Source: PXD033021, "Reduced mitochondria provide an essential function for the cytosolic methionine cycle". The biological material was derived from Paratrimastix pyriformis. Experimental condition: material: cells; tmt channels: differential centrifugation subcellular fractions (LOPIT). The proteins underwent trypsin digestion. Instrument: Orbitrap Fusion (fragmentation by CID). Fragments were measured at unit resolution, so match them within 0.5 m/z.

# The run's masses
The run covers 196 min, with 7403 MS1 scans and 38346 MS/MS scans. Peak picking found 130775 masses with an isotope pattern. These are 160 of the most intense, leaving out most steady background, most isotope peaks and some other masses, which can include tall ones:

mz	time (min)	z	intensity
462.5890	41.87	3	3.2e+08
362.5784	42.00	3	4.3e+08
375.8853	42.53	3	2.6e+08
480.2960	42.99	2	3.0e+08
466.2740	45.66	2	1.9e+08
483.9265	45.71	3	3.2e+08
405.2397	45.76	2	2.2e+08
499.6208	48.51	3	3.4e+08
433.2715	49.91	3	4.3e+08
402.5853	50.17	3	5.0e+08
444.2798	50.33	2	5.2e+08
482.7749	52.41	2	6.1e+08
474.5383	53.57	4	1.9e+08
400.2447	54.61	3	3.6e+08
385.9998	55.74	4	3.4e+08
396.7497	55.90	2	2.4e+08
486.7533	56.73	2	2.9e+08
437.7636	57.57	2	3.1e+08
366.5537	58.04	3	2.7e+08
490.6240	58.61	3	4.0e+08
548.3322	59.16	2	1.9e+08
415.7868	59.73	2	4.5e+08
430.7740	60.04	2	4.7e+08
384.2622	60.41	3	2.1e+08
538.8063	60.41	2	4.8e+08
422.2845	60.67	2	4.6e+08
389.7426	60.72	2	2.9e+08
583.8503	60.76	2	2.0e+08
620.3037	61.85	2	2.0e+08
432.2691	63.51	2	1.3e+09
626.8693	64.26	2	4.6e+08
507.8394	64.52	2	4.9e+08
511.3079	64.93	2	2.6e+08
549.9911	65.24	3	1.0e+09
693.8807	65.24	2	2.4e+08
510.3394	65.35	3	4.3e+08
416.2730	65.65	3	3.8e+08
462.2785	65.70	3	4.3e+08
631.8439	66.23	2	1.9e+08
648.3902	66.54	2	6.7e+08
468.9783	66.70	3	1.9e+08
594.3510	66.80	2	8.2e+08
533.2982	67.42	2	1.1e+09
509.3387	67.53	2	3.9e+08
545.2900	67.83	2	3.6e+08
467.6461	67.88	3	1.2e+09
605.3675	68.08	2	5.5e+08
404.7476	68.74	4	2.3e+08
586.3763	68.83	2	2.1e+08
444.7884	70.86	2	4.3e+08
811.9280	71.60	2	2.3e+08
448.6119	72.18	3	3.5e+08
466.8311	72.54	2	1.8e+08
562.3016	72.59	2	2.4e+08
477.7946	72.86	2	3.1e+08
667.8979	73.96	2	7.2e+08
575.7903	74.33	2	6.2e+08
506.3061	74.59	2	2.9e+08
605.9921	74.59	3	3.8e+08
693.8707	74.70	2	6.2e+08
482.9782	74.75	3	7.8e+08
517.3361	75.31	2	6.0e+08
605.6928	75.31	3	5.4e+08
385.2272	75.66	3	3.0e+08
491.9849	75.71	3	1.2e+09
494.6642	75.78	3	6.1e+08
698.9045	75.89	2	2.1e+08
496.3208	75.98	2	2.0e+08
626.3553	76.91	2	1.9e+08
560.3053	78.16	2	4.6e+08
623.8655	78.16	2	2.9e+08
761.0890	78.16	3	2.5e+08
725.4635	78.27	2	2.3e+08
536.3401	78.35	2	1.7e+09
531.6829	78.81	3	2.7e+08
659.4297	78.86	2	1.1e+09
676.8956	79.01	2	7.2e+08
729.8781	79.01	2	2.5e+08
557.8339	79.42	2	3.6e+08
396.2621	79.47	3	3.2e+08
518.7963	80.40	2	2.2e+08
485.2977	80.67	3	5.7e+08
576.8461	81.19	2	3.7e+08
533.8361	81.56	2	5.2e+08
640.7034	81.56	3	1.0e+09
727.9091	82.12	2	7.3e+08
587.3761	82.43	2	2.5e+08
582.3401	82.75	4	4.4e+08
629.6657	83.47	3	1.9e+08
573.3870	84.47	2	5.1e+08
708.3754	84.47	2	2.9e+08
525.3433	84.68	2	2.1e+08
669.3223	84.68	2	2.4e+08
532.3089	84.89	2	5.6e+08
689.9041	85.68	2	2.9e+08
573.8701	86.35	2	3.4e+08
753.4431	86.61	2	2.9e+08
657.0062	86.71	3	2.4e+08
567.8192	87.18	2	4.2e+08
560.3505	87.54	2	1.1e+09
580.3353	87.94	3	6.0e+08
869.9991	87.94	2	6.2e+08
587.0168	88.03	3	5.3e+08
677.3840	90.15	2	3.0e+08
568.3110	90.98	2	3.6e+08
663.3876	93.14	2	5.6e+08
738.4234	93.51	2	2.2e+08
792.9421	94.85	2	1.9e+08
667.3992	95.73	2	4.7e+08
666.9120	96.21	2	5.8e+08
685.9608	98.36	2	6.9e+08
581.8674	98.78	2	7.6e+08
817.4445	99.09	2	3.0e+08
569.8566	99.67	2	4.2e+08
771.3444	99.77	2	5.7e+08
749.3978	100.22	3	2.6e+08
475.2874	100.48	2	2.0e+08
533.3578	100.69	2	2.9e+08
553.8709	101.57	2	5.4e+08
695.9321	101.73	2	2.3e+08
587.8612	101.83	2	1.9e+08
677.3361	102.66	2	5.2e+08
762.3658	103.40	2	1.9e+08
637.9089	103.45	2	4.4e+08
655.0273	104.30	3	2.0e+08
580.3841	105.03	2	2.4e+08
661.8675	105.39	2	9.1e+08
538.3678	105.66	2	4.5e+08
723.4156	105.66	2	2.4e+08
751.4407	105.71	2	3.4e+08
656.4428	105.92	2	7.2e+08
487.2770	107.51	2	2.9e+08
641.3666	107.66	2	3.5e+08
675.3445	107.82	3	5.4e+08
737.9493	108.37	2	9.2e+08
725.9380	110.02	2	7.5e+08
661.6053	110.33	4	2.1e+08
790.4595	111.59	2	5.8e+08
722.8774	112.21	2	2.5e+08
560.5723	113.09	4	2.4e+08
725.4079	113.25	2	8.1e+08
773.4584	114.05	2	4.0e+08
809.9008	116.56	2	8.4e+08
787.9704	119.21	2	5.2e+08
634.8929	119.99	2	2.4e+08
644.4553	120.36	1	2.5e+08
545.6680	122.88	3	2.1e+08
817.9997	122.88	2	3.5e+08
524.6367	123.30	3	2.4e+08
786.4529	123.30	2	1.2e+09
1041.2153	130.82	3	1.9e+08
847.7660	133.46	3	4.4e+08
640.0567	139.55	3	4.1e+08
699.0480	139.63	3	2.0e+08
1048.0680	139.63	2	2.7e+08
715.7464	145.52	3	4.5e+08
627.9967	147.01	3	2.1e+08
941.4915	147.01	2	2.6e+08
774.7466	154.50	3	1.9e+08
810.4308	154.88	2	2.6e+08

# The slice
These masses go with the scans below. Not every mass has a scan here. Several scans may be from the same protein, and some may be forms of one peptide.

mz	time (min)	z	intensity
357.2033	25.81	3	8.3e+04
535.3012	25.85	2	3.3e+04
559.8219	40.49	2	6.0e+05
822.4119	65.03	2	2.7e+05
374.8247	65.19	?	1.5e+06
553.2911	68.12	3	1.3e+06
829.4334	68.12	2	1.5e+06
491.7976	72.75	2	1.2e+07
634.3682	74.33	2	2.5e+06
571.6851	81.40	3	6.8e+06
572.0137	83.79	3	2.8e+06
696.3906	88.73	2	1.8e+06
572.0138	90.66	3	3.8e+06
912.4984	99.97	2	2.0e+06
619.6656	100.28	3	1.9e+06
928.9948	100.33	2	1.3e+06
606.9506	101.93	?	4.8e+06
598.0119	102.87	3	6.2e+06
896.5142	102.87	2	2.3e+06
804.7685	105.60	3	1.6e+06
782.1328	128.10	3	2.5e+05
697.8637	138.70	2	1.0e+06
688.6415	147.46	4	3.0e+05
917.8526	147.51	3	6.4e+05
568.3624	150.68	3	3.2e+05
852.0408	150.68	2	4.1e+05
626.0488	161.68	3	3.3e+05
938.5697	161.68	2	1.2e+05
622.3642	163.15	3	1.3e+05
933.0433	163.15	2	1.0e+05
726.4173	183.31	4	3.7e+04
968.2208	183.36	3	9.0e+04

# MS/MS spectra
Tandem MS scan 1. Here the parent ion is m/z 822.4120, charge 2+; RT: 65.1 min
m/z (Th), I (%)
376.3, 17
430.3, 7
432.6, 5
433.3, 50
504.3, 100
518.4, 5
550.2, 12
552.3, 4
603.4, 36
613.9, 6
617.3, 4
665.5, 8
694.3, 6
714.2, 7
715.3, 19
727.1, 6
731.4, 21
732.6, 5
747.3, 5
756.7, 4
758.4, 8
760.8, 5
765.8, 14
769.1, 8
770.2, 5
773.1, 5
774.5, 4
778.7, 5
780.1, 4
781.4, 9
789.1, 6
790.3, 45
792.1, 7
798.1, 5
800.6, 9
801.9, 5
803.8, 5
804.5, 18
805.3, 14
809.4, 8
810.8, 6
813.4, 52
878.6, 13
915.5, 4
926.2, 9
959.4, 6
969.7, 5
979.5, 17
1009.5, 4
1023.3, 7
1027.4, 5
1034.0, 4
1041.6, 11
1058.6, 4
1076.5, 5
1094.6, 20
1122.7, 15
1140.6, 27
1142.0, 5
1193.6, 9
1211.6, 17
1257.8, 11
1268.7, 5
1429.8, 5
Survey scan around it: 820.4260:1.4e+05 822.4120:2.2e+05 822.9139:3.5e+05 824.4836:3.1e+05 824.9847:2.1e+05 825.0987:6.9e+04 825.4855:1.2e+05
Peptide matches:
#1 LTGDYDTM[+15.9949]QVAGK[+229.1629] (99%)
Fragment annotation: 376.3 (y1+), 433.3 (y2+), 504.3 (y3+), 550.2 (b5+), 603.4 (y4+), 715.3 (y11++), 731.4 (y5+), 765.8 (y12++), 813.4 (precursor-H2O++), 878.6 (y6+), 979.5 (y7+), 1023.3 (b9-H2O+), 1041.6 (b9+), 1076.5 (y8-H2O+), 1094.6 (y8+), 1122.7 (b10-H2O+), 1140.6 (b10+), 1193.6 (b11-H2O+), 1211.6 (b11+), 1257.8 (y9+), 1268.7 (b12+), 1429.8 (y11+)

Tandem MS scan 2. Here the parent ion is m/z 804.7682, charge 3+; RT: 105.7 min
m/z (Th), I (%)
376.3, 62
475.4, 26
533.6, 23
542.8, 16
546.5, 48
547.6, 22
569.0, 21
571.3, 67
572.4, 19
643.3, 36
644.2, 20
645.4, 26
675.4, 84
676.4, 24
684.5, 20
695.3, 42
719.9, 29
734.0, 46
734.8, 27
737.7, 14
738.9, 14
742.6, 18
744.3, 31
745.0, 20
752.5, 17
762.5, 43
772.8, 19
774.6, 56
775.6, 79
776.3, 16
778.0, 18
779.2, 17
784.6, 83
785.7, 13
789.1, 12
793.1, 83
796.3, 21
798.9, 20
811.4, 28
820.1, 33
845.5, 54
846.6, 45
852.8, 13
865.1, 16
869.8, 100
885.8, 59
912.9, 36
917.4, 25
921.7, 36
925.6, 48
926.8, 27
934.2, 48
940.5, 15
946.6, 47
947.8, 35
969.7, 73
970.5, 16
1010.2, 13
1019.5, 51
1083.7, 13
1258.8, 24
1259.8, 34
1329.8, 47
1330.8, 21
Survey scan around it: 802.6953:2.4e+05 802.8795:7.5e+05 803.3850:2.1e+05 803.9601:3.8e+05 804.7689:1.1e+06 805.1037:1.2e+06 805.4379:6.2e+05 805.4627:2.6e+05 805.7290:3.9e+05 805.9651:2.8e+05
Peptide matches:
#1 [+229.1629]-LLDLGQC[+57.0215]NDAHTAVEAVK[+229.1629] (99%)
Fragment annotation: 376.3 (y1+), 475.4 (y2+), 546.5 (y3+), 547.6 (y3+ iso1), 569.0 (y9-H2O++), 571.3 (b3+), 572.4 (b3+ iso1), 675.4 (y4+), 676.4 (y4+ iso1), 684.5 (b4+), 734.0 (b11++), 772.8 (y12++), 774.6 (y5+), 784.6 (b12++), 798.9 (precursor-H2O+++), 820.1 (b13++), 845.5 (y6+), 865.1 (y14++), 869.8 (b14++), 921.7 (y15++), 934.2 (b15++), 946.6 (y7+), 969.7 (b16++), 1010.2 (b17-H2O++), 1019.5 (b17++), 1083.7 (y8+), 1258.8 (b9+), 1329.8 (b10+), 1330.8 (b10+ iso1)

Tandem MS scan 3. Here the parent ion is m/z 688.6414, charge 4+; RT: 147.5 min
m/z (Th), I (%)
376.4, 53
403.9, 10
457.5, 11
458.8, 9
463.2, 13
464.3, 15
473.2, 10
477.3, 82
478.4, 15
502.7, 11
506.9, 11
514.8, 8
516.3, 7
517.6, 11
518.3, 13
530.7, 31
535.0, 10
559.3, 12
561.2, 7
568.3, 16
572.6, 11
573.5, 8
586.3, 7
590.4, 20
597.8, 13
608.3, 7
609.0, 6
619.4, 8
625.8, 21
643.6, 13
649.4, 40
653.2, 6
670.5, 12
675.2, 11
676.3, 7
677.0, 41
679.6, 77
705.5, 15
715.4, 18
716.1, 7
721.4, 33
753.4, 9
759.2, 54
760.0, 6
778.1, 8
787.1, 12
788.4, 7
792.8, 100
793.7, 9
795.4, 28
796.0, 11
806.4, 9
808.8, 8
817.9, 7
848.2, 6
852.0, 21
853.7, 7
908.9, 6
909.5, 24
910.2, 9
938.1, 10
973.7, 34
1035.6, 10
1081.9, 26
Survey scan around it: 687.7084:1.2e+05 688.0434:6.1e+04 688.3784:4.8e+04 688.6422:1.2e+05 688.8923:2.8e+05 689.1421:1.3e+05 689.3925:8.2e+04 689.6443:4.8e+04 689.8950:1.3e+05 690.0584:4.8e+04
Peptide matches:
#1 [+229.1629]-TTVAEC[+57.0215]LLDK[+229.1629]LDGATDLTK[+229.1629] (99%)
Fragment annotation: 376.4 (y1+), 403.9 (y5++), 477.3 (y2+), 478.4 (y2+ iso1), 590.4 (y3+), 705.5 (y4+), 788.4 (y5-H2O+), 795.4 (b10++), 806.4 (y5+), 817.9 (y11++), 852.0 (b11++), 909.5 (b12++), 938.1 (b13++), 973.7 (b14++), 1081.9 (b16++)

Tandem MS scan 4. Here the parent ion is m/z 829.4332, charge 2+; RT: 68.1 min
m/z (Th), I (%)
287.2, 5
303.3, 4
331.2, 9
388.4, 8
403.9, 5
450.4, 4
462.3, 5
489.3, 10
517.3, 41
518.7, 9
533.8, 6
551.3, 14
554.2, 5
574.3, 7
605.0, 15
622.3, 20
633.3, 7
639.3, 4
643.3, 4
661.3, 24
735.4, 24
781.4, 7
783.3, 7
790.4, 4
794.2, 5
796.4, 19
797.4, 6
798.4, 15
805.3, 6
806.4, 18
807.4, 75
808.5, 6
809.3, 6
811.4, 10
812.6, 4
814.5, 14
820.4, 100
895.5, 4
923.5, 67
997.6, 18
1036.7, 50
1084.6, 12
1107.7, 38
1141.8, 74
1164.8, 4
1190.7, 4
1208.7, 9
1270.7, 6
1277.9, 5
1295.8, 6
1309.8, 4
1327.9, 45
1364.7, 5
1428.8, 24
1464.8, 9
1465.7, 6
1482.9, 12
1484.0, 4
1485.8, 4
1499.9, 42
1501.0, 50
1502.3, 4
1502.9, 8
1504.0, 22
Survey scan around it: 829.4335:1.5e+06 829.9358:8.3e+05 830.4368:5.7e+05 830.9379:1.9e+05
Peptide matches:
#1 [+229.1629]-TGEGSYVIATSSTR (99%)
Fragment annotation: 303.3 (a1+), 331.2 (b1+), 388.4 (b2+), 450.4 (y4+), 489.3 (a3+), 517.3 (b3+), 533.8 (y10-H2O++), 551.3 (y5+), 574.3 (b4+), 622.3 (y6+), 643.3 (b5-H2O+), 661.3 (b5+), 735.4 (y7+), 796.4 (a6+), 806.4 (b6-H2O+), 820.4 (precursor-H2O++), 895.5 (a7+), 923.5 (b7+), 997.6 (y9+), 1036.7 (b8+), 1084.6 (y10+), 1107.7 (b9+), 1141.8 (y11+), 1190.7 (b10-H2O+), 1208.7 (b10+), 1270.7 (y12+), 1295.8 (b11+), 1309.8 (y13-H2O+), 1327.9 (y13+), 1364.7 (b12-H2O+)

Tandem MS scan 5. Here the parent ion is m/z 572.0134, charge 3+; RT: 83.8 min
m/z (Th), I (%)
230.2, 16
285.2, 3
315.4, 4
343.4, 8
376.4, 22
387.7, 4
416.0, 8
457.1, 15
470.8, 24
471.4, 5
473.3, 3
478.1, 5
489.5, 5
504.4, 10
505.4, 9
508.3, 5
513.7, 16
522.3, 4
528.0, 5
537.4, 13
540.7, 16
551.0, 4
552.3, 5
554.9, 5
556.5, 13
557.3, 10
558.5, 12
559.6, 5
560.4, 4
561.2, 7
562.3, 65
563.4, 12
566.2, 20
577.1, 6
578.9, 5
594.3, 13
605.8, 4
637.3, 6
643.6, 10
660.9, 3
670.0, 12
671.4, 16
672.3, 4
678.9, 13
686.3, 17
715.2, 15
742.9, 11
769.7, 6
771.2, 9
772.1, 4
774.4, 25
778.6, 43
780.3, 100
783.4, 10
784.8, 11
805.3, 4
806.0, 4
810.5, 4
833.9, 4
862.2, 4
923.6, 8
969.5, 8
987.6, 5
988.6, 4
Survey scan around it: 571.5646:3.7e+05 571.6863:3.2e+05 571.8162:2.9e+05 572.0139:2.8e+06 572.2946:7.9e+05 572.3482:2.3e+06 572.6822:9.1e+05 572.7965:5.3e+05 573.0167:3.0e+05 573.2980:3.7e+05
Peptide matches:
#1 [+229.1629]-INTLIRPDGQ[+0.9840]K[+229.1629] (95%)
Fragment annotation: 343.4 (b1+), 376.4 (y1+), 387.7 (y5++), 470.8 (b6++), 522.3 (y7++), 558.5 (b3+), 559.6 (b3+ iso1), 562.3 (y3+), 563.4 (y3+ iso1), 566.2 (precursor-H2O+++), 578.9 (y8++), 670.0 (b10++), 671.4 (b4+), 672.3 (b4+ iso1), 686.3 (y10++), 774.4 (y5+)

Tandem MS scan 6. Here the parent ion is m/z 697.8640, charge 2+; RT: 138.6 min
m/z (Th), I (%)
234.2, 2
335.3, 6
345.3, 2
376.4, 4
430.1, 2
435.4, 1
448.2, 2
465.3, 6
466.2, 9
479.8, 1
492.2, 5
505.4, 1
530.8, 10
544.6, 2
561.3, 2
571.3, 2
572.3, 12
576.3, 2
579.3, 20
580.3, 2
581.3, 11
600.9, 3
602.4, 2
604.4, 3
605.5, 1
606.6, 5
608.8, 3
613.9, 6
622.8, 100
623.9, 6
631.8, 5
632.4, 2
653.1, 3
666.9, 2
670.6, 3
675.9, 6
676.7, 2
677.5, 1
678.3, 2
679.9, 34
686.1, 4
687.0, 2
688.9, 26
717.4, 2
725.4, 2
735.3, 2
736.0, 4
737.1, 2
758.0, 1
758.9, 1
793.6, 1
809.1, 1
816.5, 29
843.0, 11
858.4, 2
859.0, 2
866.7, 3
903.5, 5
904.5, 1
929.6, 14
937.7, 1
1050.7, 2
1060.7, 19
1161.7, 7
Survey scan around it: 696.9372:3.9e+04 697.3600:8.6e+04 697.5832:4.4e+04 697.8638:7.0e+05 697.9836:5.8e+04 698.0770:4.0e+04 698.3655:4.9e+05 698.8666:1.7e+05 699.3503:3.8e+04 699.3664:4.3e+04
Peptide matches:
#1 [+229.1629]-DFPGAVLMTTN (99%)
Fragment annotation: 234.2 (y2+), 335.3 (y3+), 466.2 (y4+), 492.2 (b2+), 571.3 (b3-H2O+), 572.3 (b3-NH3+), 579.3 (y5+), 580.3 (y5+ iso1), 678.3 (y6+), 688.9 (precursor-H2O++), 717.4 (b5+), 816.5 (b6+), 903.5 (y9+), 904.5 (y9+ iso1), 929.6 (b7+), 1050.7 (y10+), 1060.7 (b8+), 1161.7 (b9+)

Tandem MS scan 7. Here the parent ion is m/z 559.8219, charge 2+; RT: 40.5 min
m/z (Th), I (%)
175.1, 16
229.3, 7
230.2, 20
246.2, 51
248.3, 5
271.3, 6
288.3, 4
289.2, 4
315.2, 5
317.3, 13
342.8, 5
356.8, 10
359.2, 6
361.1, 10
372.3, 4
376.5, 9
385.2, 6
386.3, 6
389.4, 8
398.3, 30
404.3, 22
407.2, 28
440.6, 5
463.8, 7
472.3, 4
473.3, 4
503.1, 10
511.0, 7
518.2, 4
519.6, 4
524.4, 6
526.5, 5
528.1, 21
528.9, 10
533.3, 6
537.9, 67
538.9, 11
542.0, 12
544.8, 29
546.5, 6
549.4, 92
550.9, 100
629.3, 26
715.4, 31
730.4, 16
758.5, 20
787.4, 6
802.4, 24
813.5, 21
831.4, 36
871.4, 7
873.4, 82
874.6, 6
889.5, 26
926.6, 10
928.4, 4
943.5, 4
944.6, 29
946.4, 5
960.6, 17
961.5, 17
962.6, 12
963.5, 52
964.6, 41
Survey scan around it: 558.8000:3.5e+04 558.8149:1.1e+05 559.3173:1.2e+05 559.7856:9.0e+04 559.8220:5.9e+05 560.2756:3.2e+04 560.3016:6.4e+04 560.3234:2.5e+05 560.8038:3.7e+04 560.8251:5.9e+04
Peptide matches:
#1 [+229.1629]-SSPQTTIR (99%)
Fragment annotation: 175.1 (y1+), 271.3 (y2-NH3+), 288.3 (y2+), 289.2 (a1+), 317.3 (b1+), 372.3 (y3-NH3+), 386.3 (b2-H2O+), 404.3 (b2+), 472.3 (y4-H2O+), 550.9 (precursor-H2O++), 629.3 (b4+), 715.4 (y6+), 730.4 (b5+), 802.4 (y7+), 813.5 (b6-H2O+), 831.4 (b6+), 926.6 (b7-H2O+), 944.6 (b7+)

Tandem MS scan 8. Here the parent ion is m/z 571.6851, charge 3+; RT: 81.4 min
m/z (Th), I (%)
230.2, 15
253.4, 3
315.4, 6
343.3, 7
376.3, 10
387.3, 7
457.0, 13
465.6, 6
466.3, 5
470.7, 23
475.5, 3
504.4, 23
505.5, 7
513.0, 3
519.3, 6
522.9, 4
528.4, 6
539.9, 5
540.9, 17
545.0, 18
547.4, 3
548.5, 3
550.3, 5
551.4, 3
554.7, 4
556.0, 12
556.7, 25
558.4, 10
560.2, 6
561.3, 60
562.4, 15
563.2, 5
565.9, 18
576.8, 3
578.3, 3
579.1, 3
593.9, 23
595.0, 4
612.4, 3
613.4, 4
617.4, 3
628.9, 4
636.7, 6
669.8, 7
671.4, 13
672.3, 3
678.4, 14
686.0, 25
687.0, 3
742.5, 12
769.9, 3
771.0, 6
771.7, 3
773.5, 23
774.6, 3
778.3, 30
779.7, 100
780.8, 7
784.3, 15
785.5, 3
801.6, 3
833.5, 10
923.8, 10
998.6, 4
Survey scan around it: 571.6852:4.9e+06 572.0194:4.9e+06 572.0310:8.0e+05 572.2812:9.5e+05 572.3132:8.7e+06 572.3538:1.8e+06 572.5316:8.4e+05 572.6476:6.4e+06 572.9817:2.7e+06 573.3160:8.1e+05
Against scan 5, this peptide measures about 0.98 Da lighter. Shared peaks include scan 5's b1+, b3+, b4+, b6++, y1+, y5++ and y10++.
Peptide matches:
#1 [+229.1629]-INTLIRPDGQK[+229.1629] (99%)
Fragment annotation: 343.3 (b1+), 376.3 (y1+), 387.3 (y5++), 470.7 (b6++), 504.4 (y2+), 505.5 (y2+ iso1), 519.3 (b7++), 558.4 (b3+), 561.3 (y3+), 562.4 (y3+ iso1), 565.9 (precursor-H2O+++), 576.8 (b8++), 628.9 (y9++), 671.4 (b4+), 672.3 (b4+ iso1), 686.0 (y10++), 773.5 (y5+), 774.6 (y5+ iso1), 784.3 (b5+)

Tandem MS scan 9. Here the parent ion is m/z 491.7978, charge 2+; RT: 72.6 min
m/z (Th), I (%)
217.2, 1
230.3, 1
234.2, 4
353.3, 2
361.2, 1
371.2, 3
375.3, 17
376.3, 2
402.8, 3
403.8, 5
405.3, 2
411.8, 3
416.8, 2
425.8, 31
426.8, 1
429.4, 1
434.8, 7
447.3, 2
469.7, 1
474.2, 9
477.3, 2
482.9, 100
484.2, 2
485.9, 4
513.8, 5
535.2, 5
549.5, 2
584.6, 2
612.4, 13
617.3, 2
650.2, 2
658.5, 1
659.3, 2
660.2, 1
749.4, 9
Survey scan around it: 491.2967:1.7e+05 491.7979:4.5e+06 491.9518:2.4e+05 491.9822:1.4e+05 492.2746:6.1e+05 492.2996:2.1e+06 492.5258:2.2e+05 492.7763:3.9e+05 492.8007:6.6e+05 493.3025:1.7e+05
Peptide matches:
#1 [+229.1629]-LLGVHTN (45%)
Fragment annotation: 234.2 (y2+), 353.3 (y3-H2O+), 371.2 (y3+), 375.3 (b5++), 425.8 (b6++), 482.9 (precursor-H2O++), 612.4 (b4+), 749.4 (b5+)

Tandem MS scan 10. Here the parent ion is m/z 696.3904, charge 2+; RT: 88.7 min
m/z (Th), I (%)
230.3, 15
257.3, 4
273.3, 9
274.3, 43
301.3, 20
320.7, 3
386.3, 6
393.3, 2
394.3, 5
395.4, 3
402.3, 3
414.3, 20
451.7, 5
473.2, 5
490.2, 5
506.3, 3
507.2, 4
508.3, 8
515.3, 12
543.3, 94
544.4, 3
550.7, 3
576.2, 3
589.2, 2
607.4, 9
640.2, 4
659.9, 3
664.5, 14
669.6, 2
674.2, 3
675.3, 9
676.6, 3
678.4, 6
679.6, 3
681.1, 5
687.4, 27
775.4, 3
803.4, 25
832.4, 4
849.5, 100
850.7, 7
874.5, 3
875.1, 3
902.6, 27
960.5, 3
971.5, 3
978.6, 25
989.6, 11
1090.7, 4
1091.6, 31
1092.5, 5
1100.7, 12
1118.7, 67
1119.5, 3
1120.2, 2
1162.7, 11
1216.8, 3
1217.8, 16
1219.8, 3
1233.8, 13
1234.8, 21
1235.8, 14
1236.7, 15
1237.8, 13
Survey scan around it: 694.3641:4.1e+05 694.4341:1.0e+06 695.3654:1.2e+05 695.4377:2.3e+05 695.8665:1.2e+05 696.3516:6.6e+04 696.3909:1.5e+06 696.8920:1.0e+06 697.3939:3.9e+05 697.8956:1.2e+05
Peptide matches:
#1 [+229.1629]-ALEPYVSEVR (99%)
Fragment annotation: 257.3 (y2-NH3+), 273.3 (a1+), 274.3 (y2+), 301.3 (b1+), 414.3 (b2+), 473.2 (y4-NH3+), 515.3 (a3+), 543.3 (b3+), 544.4 (b3+ iso1), 687.4 (precursor-H2O++), 803.4 (b5+), 832.4 (y7-NH3+), 849.5 (y7+), 850.7 (y7+ iso1), 902.6 (b6+), 960.5 (y8-H2O+), 971.5 (b7-H2O+), 978.6 (y8+), 989.6 (b7+), 1090.7 (a8+), 1091.6 (y9+), 1092.5 (y9+ iso1), 1100.7 (b8-H2O+), 1118.7 (b8+), 1217.8 (b9+)

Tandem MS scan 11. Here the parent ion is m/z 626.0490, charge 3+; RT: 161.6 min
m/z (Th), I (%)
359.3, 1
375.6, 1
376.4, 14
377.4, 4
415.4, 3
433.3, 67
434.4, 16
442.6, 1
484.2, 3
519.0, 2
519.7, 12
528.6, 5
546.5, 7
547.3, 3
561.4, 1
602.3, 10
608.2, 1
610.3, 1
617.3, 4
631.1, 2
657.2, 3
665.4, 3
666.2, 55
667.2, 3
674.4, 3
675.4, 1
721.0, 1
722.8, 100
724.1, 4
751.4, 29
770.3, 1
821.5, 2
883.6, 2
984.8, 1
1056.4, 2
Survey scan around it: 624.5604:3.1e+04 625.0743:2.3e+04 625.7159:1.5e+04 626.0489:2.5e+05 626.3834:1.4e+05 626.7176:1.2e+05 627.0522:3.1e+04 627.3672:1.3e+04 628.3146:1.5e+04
Peptide matches:
#1 [+229.1629]-EALNILTAFGALGK[+229.1629] (99%)
Fragment annotation: 376.4 (y1+), 377.4 (y1+ iso1), 415.4 (y2-H2O+), 433.3 (y2+), 434.4 (y2+ iso1), 546.5 (y3+), 547.3 (y3+ iso1), 602.3 (b9++), 617.3 (y4+), 666.2 (b11++), 674.4 (y5+), 675.4 (y5+ iso1), 722.8 (b12++), 724.1 (y12++), 751.4 (b13++)

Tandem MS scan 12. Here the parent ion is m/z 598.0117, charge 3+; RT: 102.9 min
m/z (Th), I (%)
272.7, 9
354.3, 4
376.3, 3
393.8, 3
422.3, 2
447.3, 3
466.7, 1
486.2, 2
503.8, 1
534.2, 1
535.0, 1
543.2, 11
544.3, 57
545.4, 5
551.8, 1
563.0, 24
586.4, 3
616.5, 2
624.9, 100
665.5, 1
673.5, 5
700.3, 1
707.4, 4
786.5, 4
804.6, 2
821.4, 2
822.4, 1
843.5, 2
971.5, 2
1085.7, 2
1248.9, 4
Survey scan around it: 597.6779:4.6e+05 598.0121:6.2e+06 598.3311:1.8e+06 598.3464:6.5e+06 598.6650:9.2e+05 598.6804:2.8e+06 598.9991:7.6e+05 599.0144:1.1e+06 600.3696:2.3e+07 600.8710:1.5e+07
Peptide matches:
#1 [+229.1629]-MLAQLGQNYPAK[+229.1629] (99%)
Fragment annotation: 272.7 (y3++), 354.3 (y4++), 376.3 (y1+), 393.8 (b5++), 447.3 (y2+), 486.2 (b7++), 543.2 (b8++), 544.3 (y3+), 545.4 (b3+), 673.5 (b4+), 707.4 (y4+), 786.5 (b5+), 843.5 (b6+), 971.5 (b7+), 1085.7 (b8+)

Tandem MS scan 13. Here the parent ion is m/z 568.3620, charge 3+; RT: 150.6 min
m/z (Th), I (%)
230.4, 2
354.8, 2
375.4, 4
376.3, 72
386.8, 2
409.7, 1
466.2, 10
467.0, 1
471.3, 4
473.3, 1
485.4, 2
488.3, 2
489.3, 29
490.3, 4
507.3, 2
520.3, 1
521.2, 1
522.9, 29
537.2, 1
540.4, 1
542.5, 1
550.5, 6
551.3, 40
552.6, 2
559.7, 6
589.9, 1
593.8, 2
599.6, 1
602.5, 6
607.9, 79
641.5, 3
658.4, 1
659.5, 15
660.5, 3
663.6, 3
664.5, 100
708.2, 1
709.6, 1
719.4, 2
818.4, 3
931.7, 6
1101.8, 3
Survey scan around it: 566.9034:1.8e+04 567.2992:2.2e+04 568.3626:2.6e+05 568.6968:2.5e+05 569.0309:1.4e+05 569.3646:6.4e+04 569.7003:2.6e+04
Peptide matches:
#1 [+229.1629]-SVSTDVLLGLLK[+229.1629] (99%)
Fragment annotation: 376.3 (y1+), 466.2 (b7++), 471.3 (y2-H2O+), 489.3 (y2+), 490.3 (y2+ iso1), 522.9 (b8++), 550.5 (y8++), 551.3 (b9++), 602.5 (y3+), 607.9 (b10++), 641.5 (y4-H2O+), 659.5 (y4+), 660.5 (y4+ iso1), 664.5 (b11++), 719.4 (b5+), 818.4 (b6+), 931.7 (b7+), 1101.8 (b9+)

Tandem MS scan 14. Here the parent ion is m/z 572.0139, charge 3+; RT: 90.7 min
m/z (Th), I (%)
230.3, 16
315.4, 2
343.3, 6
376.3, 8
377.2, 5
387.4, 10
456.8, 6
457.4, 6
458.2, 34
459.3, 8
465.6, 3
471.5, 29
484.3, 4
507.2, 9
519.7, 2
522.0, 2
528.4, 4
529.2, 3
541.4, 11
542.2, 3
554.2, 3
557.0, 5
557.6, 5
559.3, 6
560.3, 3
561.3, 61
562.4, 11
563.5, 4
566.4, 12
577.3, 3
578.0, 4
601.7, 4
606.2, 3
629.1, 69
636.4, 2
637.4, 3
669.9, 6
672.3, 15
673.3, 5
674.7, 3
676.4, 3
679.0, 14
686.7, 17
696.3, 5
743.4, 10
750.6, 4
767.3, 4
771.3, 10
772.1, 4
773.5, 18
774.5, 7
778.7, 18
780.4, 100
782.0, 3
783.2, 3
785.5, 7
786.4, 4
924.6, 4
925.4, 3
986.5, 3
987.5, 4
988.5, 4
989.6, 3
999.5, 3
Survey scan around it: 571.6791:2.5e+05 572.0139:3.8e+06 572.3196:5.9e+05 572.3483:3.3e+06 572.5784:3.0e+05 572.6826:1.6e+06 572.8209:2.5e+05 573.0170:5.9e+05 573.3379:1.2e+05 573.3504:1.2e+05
The same precursor as scan 5, but 7 min later. A modification may sit on another residue here, which would move the fragments between the two sites. Shared peaks include that scan's b1+, b10++, y1+, y5++, y7++ and y10++.
Peptide matches:
#1 [+229.1629]-IN[+0.9840]TLIRPDGQK[+229.1629] (98%)
Fragment annotation: 343.3 (b1+), 376.3 (y1+), 387.4 (y5++), 458.2 (b2+), 459.3 (b2+ iso1), 471.5 (b6++), 522.0 (y7++), 541.4 (b3-H2O+), 542.2 (b3-H2O+ iso1), 559.3 (b3+), 560.3 (b3+ iso1), 561.3 (y3+), 562.4 (y3+ iso1), 629.1 (y9++), 669.9 (b10++), 672.3 (b4+), 673.3 (b4+ iso1), 676.4 (y4+), 686.7 (y10++), 773.5 (y5+), 774.5 (y5+ iso1), 785.5 (b5+), 786.4 (b5+ iso1)

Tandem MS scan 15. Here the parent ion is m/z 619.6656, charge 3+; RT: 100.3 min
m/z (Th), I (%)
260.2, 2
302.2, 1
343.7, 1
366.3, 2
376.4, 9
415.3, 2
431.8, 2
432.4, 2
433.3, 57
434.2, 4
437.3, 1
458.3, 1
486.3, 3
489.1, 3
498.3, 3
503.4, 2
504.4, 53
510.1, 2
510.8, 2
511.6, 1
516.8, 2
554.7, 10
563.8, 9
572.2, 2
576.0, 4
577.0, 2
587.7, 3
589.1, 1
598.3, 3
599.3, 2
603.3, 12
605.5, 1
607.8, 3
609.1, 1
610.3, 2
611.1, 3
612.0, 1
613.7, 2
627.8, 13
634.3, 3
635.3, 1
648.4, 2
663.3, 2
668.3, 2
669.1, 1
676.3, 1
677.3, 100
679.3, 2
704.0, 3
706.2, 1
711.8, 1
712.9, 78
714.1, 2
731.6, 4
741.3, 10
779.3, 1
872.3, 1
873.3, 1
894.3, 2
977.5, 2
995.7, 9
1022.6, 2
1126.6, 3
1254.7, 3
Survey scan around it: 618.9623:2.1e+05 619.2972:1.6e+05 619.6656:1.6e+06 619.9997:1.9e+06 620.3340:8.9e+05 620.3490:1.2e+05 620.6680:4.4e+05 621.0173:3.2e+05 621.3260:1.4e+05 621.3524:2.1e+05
Against scan 1, the neutral mass is about 213.17 Da heavier. The peaks in common include scan 1's y1+, y2+, y3+ and y5+. Moved by the same mass: scan 1's b9+ to 1254.7.
Peptide matches:
#1 [+229.1629]-LTGDYDTMQVAGK[+229.1629] (99%)
Fragment annotation: 366.3 (y5++), 376.4 (y1+), 433.3 (y2+), 434.2 (y2+ iso1), 498.3 (b7++), 504.4 (y3+), 554.7 (b8-H2O++), 563.8 (b8++), 627.8 (b9++), 677.3 (b10++), 704.0 (b11-H2O++), 712.9 (b11++), 731.6 (y5+), 741.3 (b12++), 995.7 (b7+), 1126.6 (b8+), 1254.7 (b9+)

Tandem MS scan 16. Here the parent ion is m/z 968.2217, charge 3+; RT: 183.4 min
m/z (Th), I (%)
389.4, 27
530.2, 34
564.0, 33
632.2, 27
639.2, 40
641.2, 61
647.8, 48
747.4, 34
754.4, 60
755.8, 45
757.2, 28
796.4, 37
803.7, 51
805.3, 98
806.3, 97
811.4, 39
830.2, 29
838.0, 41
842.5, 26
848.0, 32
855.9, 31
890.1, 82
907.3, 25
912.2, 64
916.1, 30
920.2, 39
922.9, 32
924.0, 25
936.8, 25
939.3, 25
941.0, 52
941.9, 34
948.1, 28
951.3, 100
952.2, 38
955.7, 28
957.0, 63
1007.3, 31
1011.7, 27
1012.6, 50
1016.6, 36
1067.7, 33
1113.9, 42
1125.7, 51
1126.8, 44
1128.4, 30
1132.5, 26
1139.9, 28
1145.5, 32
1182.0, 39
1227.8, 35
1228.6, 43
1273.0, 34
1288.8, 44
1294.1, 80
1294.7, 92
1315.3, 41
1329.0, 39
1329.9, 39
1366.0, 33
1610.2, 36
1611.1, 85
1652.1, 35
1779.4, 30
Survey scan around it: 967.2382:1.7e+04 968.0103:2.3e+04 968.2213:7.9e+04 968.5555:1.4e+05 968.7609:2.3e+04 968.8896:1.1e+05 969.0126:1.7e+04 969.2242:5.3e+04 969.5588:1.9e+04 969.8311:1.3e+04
Peptide matches:
#1 [+229.1629]-GVAALIGEANPAPALTDSPLEALLLTR (90%)
Fragment annotation: 389.4 (y3+), 754.4 (b6+), 757.2 (y14++), 805.3 (y15++), 1011.7 (b9+), 1125.7 (b10+), 1126.8 (b10+ iso1), 1227.8 (y11+), 1329.0 (y12+), 1329.9 (y12+ iso1)

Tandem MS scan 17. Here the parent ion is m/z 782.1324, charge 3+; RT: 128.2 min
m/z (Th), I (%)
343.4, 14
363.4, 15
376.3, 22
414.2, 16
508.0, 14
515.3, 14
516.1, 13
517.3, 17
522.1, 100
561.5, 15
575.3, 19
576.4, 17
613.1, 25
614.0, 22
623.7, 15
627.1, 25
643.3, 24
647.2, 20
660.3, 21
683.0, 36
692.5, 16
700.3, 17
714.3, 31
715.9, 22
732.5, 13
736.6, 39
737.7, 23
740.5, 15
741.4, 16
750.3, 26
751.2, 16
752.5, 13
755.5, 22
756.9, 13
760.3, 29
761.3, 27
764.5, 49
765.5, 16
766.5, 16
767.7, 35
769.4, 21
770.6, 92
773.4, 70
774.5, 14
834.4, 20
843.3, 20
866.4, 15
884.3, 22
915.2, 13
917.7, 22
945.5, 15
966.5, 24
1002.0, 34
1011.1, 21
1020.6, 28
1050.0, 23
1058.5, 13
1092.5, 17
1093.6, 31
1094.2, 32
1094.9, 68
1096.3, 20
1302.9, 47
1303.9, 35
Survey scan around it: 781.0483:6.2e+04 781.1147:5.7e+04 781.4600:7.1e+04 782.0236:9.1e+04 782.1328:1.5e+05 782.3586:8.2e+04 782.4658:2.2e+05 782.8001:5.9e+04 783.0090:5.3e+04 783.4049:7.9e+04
Peptide matches:
#1 [+229.1629]-LATVAK[+229.1629]PIFATLPQEMR (99%)
Fragment annotation: 343.4 (b1+), 414.2 (b2+), 515.3 (b3+), 522.1 (b6++), 627.1 (b8++), 660.3 (y5+), 773.4 (y6+), 774.5 (y6+ iso1), 843.3 (b12++), 866.4 (y13++), 945.5 (y8+), 966.5 (y15++), 1002.0 (y16++), 1020.6 (b15++), 1092.5 (y9+), 1302.9 (y11+), 1303.9 (y11+ iso1)

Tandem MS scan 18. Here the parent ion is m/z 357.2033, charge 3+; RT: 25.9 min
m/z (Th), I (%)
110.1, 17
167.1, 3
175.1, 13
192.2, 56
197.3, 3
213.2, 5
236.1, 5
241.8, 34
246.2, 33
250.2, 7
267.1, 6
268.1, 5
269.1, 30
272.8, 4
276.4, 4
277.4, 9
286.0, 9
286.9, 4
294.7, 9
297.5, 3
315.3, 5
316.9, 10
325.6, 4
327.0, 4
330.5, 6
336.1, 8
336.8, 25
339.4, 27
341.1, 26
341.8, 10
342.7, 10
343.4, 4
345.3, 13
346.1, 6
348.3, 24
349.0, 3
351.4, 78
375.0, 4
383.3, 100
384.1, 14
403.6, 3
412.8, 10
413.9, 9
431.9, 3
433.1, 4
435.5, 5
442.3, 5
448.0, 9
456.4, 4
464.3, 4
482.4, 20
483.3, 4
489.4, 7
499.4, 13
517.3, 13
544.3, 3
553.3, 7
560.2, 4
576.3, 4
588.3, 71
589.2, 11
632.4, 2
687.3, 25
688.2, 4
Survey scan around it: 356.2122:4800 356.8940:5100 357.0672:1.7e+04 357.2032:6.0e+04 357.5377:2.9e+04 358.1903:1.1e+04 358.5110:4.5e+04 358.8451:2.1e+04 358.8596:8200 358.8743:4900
Peptide matches:
#1 [+229.1629]-EGTAVHAR (98%)
Fragment annotation: 110.1 (H immonium), 175.1 (y1+), 192.2 (y3++), 241.8 (y4++), 246.2 (y2+), 277.4 (y5++), 294.7 (b4++), 351.4 (precursor-H2O+++), 383.3 (y3+), 384.1 (y3+ iso1), 412.8 (b6++), 482.4 (y4+), 483.3 (y4+ iso1), 489.4 (a3+), 517.3 (b3+), 553.3 (y5+), 588.3 (b4+), 589.2 (b4+ iso1), 687.3 (b5+), 688.2 (b5+ iso1)

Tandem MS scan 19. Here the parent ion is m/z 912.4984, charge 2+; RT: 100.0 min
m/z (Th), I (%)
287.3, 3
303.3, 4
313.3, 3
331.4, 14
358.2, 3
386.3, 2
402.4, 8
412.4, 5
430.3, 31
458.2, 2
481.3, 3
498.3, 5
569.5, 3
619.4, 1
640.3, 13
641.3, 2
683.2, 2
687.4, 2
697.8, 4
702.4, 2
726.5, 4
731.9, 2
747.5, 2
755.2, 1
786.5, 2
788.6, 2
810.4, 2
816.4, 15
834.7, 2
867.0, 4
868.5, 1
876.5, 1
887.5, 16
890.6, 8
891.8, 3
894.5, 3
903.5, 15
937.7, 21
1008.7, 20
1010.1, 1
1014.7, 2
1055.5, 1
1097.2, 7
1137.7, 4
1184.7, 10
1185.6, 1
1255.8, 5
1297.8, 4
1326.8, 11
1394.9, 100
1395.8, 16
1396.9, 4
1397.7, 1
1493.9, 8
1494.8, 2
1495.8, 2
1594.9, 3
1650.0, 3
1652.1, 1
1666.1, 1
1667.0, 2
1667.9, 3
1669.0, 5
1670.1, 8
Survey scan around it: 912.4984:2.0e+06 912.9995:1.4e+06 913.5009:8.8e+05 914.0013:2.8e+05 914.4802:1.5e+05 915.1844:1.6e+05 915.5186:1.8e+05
Peptide matches:
#1 [+229.1629]-TVPC[+57.0215]EAPAEAAPLLR (99%)
Fragment annotation: 303.3 (a1+), 331.4 (b1+), 402.4 (a2+), 412.4 (b2-H2O+), 430.3 (b2+), 481.3 (y4-NH3+), 498.3 (y4+), 569.5 (y5+), 640.3 (y6+ or y12-H2O++), 788.6 (a5+), 816.4 (b5+), 887.5 (b6+), 903.5 (precursor-H2O++), 937.7 (y9+), 1008.7 (y10+), 1137.7 (y11+), 1184.7 (b9+), 1185.6 (b9+ iso1), 1255.8 (b10+), 1297.8 (y12+), 1326.8 (b11+), 1394.9 (y13+), 1395.8 (y13+ iso1), 1493.9 (y14+), 1494.8 (y14+ iso1), 1650.0 (b14+)

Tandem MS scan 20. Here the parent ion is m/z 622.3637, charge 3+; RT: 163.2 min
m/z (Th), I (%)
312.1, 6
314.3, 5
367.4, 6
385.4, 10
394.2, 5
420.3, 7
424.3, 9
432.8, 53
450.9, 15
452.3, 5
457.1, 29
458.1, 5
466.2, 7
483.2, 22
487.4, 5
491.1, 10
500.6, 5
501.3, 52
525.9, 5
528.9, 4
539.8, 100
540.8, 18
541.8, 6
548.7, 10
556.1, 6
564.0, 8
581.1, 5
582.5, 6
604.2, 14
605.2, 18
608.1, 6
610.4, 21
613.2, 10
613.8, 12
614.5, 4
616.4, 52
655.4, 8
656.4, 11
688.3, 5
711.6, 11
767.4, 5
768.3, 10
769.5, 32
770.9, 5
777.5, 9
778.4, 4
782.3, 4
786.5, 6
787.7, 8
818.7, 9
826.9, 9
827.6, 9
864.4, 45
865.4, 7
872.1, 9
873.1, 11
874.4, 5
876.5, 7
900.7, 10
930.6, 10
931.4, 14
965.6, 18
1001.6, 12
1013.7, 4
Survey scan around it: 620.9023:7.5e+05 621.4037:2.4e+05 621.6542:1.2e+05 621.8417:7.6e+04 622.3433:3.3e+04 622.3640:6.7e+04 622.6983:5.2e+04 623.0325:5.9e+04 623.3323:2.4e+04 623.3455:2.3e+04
Peptide matches:
#1 [+229.1629]-ELLALMTPQTILVGH (90%)
Fragment annotation: 312.1 (y3+), 385.4 (b5++), 432.8 (y8++), 483.2 (y9++), 501.3 (b7++), 539.8 (y10-H2O++), 548.7 (y10++), 613.8 (b9++), 616.4 (precursor-H2O+++), 655.4 (b10-H2O++), 656.4 (b4+), 767.4 (y7+), 769.5 (b5+), 777.5 (b12++), 826.9 (b13++), 864.4 (y8+), 865.4 (y8+ iso1), 965.6 (y9+), 1001.6 (b7+)

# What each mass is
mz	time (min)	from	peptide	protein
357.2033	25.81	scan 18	[+229.1629]-EGTAVHAR	60S ribosomal protein L25 (A0ABQ8UET1)
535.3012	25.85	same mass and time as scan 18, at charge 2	[+229.1629]-EGTAVHAR	60S ribosomal protein L25 (A0ABQ8UET1)
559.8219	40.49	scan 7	[+229.1629]-SSPQTTIR	RNA helicase (A0ABQ8UU70)
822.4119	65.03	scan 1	LTGDYDTM[+15.9949]QVAGK[+229.1629]	60S ribosomal protein L25 (A0ABQ8UET1)
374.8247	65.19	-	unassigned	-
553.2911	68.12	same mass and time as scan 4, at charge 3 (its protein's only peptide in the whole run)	[+229.1629]-TGEGSYVIATSSTR	Uncharacterized protein (A0ABQ8URS9) (rests on one peptide)
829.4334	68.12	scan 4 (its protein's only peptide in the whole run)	[+229.1629]-TGEGSYVIATSSTR	Uncharacterized protein (A0ABQ8URS9) (rests on one peptide)
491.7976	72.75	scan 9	[+229.1629]-LLGVHTN (only a guess)	phenylalanine--tRNA ligase (A0ABQ8UX44), if the peptide is right
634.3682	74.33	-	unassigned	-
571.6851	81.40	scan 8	[+229.1629]-INTLIRPDGQK[+229.1629]	60S ribosomal protein L25 (A0ABQ8UET1)
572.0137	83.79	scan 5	[+229.1629]-INTLIRPDGQ[+0.9840]K[+229.1629]	60S ribosomal protein L25 (A0ABQ8UET1)
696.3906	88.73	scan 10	[+229.1629]-ALEPYVSEVR	ENTH domain-containing protein (A0ABQ8UNU1)
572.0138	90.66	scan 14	[+229.1629]-IN[+0.9840]TLIRPDGQK[+229.1629]	60S ribosomal protein L25 (A0ABQ8UET1)
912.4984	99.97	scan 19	[+229.1629]-TVPC[+57.0215]EAPAEAAPLLR	Small RNA degrading nuclease 5 (A0ABQ8U8G2)
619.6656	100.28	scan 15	[+229.1629]-LTGDYDTMQVAGK[+229.1629]	60S ribosomal protein L25 (A0ABQ8UET1)
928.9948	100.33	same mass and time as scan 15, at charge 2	[+229.1629]-LTGDYDTMQVAGK[+229.1629]	60S ribosomal protein L25 (A0ABQ8UET1)
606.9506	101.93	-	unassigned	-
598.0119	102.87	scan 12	[+229.1629]-MLAQLGQNYPAK[+229.1629]	phenylalanine--tRNA ligase (A0ABQ8UX44)
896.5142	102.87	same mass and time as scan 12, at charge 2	[+229.1629]-MLAQLGQNYPAK[+229.1629]	phenylalanine--tRNA ligase (A0ABQ8UX44)
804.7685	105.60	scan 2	[+229.1629]-LLDLGQC[+57.0215]NDAHTAVEAVK[+229.1629]	Hydroxylamine reductase (A0ABQ8U9F8)
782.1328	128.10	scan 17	[+229.1629]-LATVAK[+229.1629]PIFATLPQEMR	Hydroxylamine reductase (A0ABQ8U9F8)
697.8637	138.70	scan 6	[+229.1629]-DFPGAVLMTTN	Hydroxylamine reductase (A0ABQ8U9F8)
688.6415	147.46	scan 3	[+229.1629]-TTVAEC[+57.0215]LLDK[+229.1629]LDGATDLTK[+229.1629]	ENTH domain-containing protein (A0ABQ8UNU1)
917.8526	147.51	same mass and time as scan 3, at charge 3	[+229.1629]-TTVAEC[+57.0215]LLDK[+229.1629]LDGATDLTK[+229.1629]	ENTH domain-containing protein (A0ABQ8UNU1)
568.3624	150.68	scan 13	[+229.1629]-SVSTDVLLGLLK[+229.1629]	RNA helicase (A0ABQ8UU70)
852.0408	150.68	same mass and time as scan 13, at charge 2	[+229.1629]-SVSTDVLLGLLK[+229.1629]	RNA helicase (A0ABQ8UU70)
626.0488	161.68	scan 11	[+229.1629]-EALNILTAFGALGK[+229.1629]	Small RNA degrading nuclease 5 (A0ABQ8U8G2)
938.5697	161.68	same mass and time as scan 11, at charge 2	[+229.1629]-EALNILTAFGALGK[+229.1629]	Small RNA degrading nuclease 5 (A0ABQ8U8G2)
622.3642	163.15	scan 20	[+229.1629]-ELLALMTPQTILVGH	Small RNA degrading nuclease 5 (A0ABQ8U8G2)
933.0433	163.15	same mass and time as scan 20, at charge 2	[+229.1629]-ELLALMTPQTILVGH	Small RNA degrading nuclease 5 (A0ABQ8U8G2)
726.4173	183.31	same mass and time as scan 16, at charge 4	[+229.1629]-GVAALIGEANPAPALTDSPLEALLLTR	Small RNA degrading nuclease 5 (A0ABQ8U8G2)
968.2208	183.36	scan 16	[+229.1629]-GVAALIGEANPAPALTDSPLEALLLTR	Small RNA degrading nuclease 5 (A0ABQ8U8G2)

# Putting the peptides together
- Scans 1, 5, 8, 14, 15 and 18: 3 peptides of 60S ribosomal protein L25 (PAPYR_9730, A0ABQ8UET1). These scans cover residues 5-12, 98-108 and 114-126 of its 130 residues.
- Scans 2, 6 and 17: 3 peptides of Hydroxylamine reductase (PAPYR_8970, A0ABQ8U9F8). These scans cover residues 50-66, 305-315 and 464-481 of its 687 residues.
- Scans 3 and 10: 2 peptides of ENTH domain-containing protein (PAPYR_2659, A0ABQ8UNU1). These scans cover residues 287-305 and 329-338 of its 568 residues.
- Scans 7 and 13: 2 peptides of RNA helicase (PAPYR_675, A0ABQ8UU70). These scans cover residues 141-148 and 180-191 of its 865 residues.
- Scans 11, 16, 19 and 20: 4 peptides of Small RNA degrading nuclease 5 (PAPYR_9414, A0ABQ8U8G2). These scans cover residues 109-135, 392-406, 468-481 and 503-517 of its 640 residues.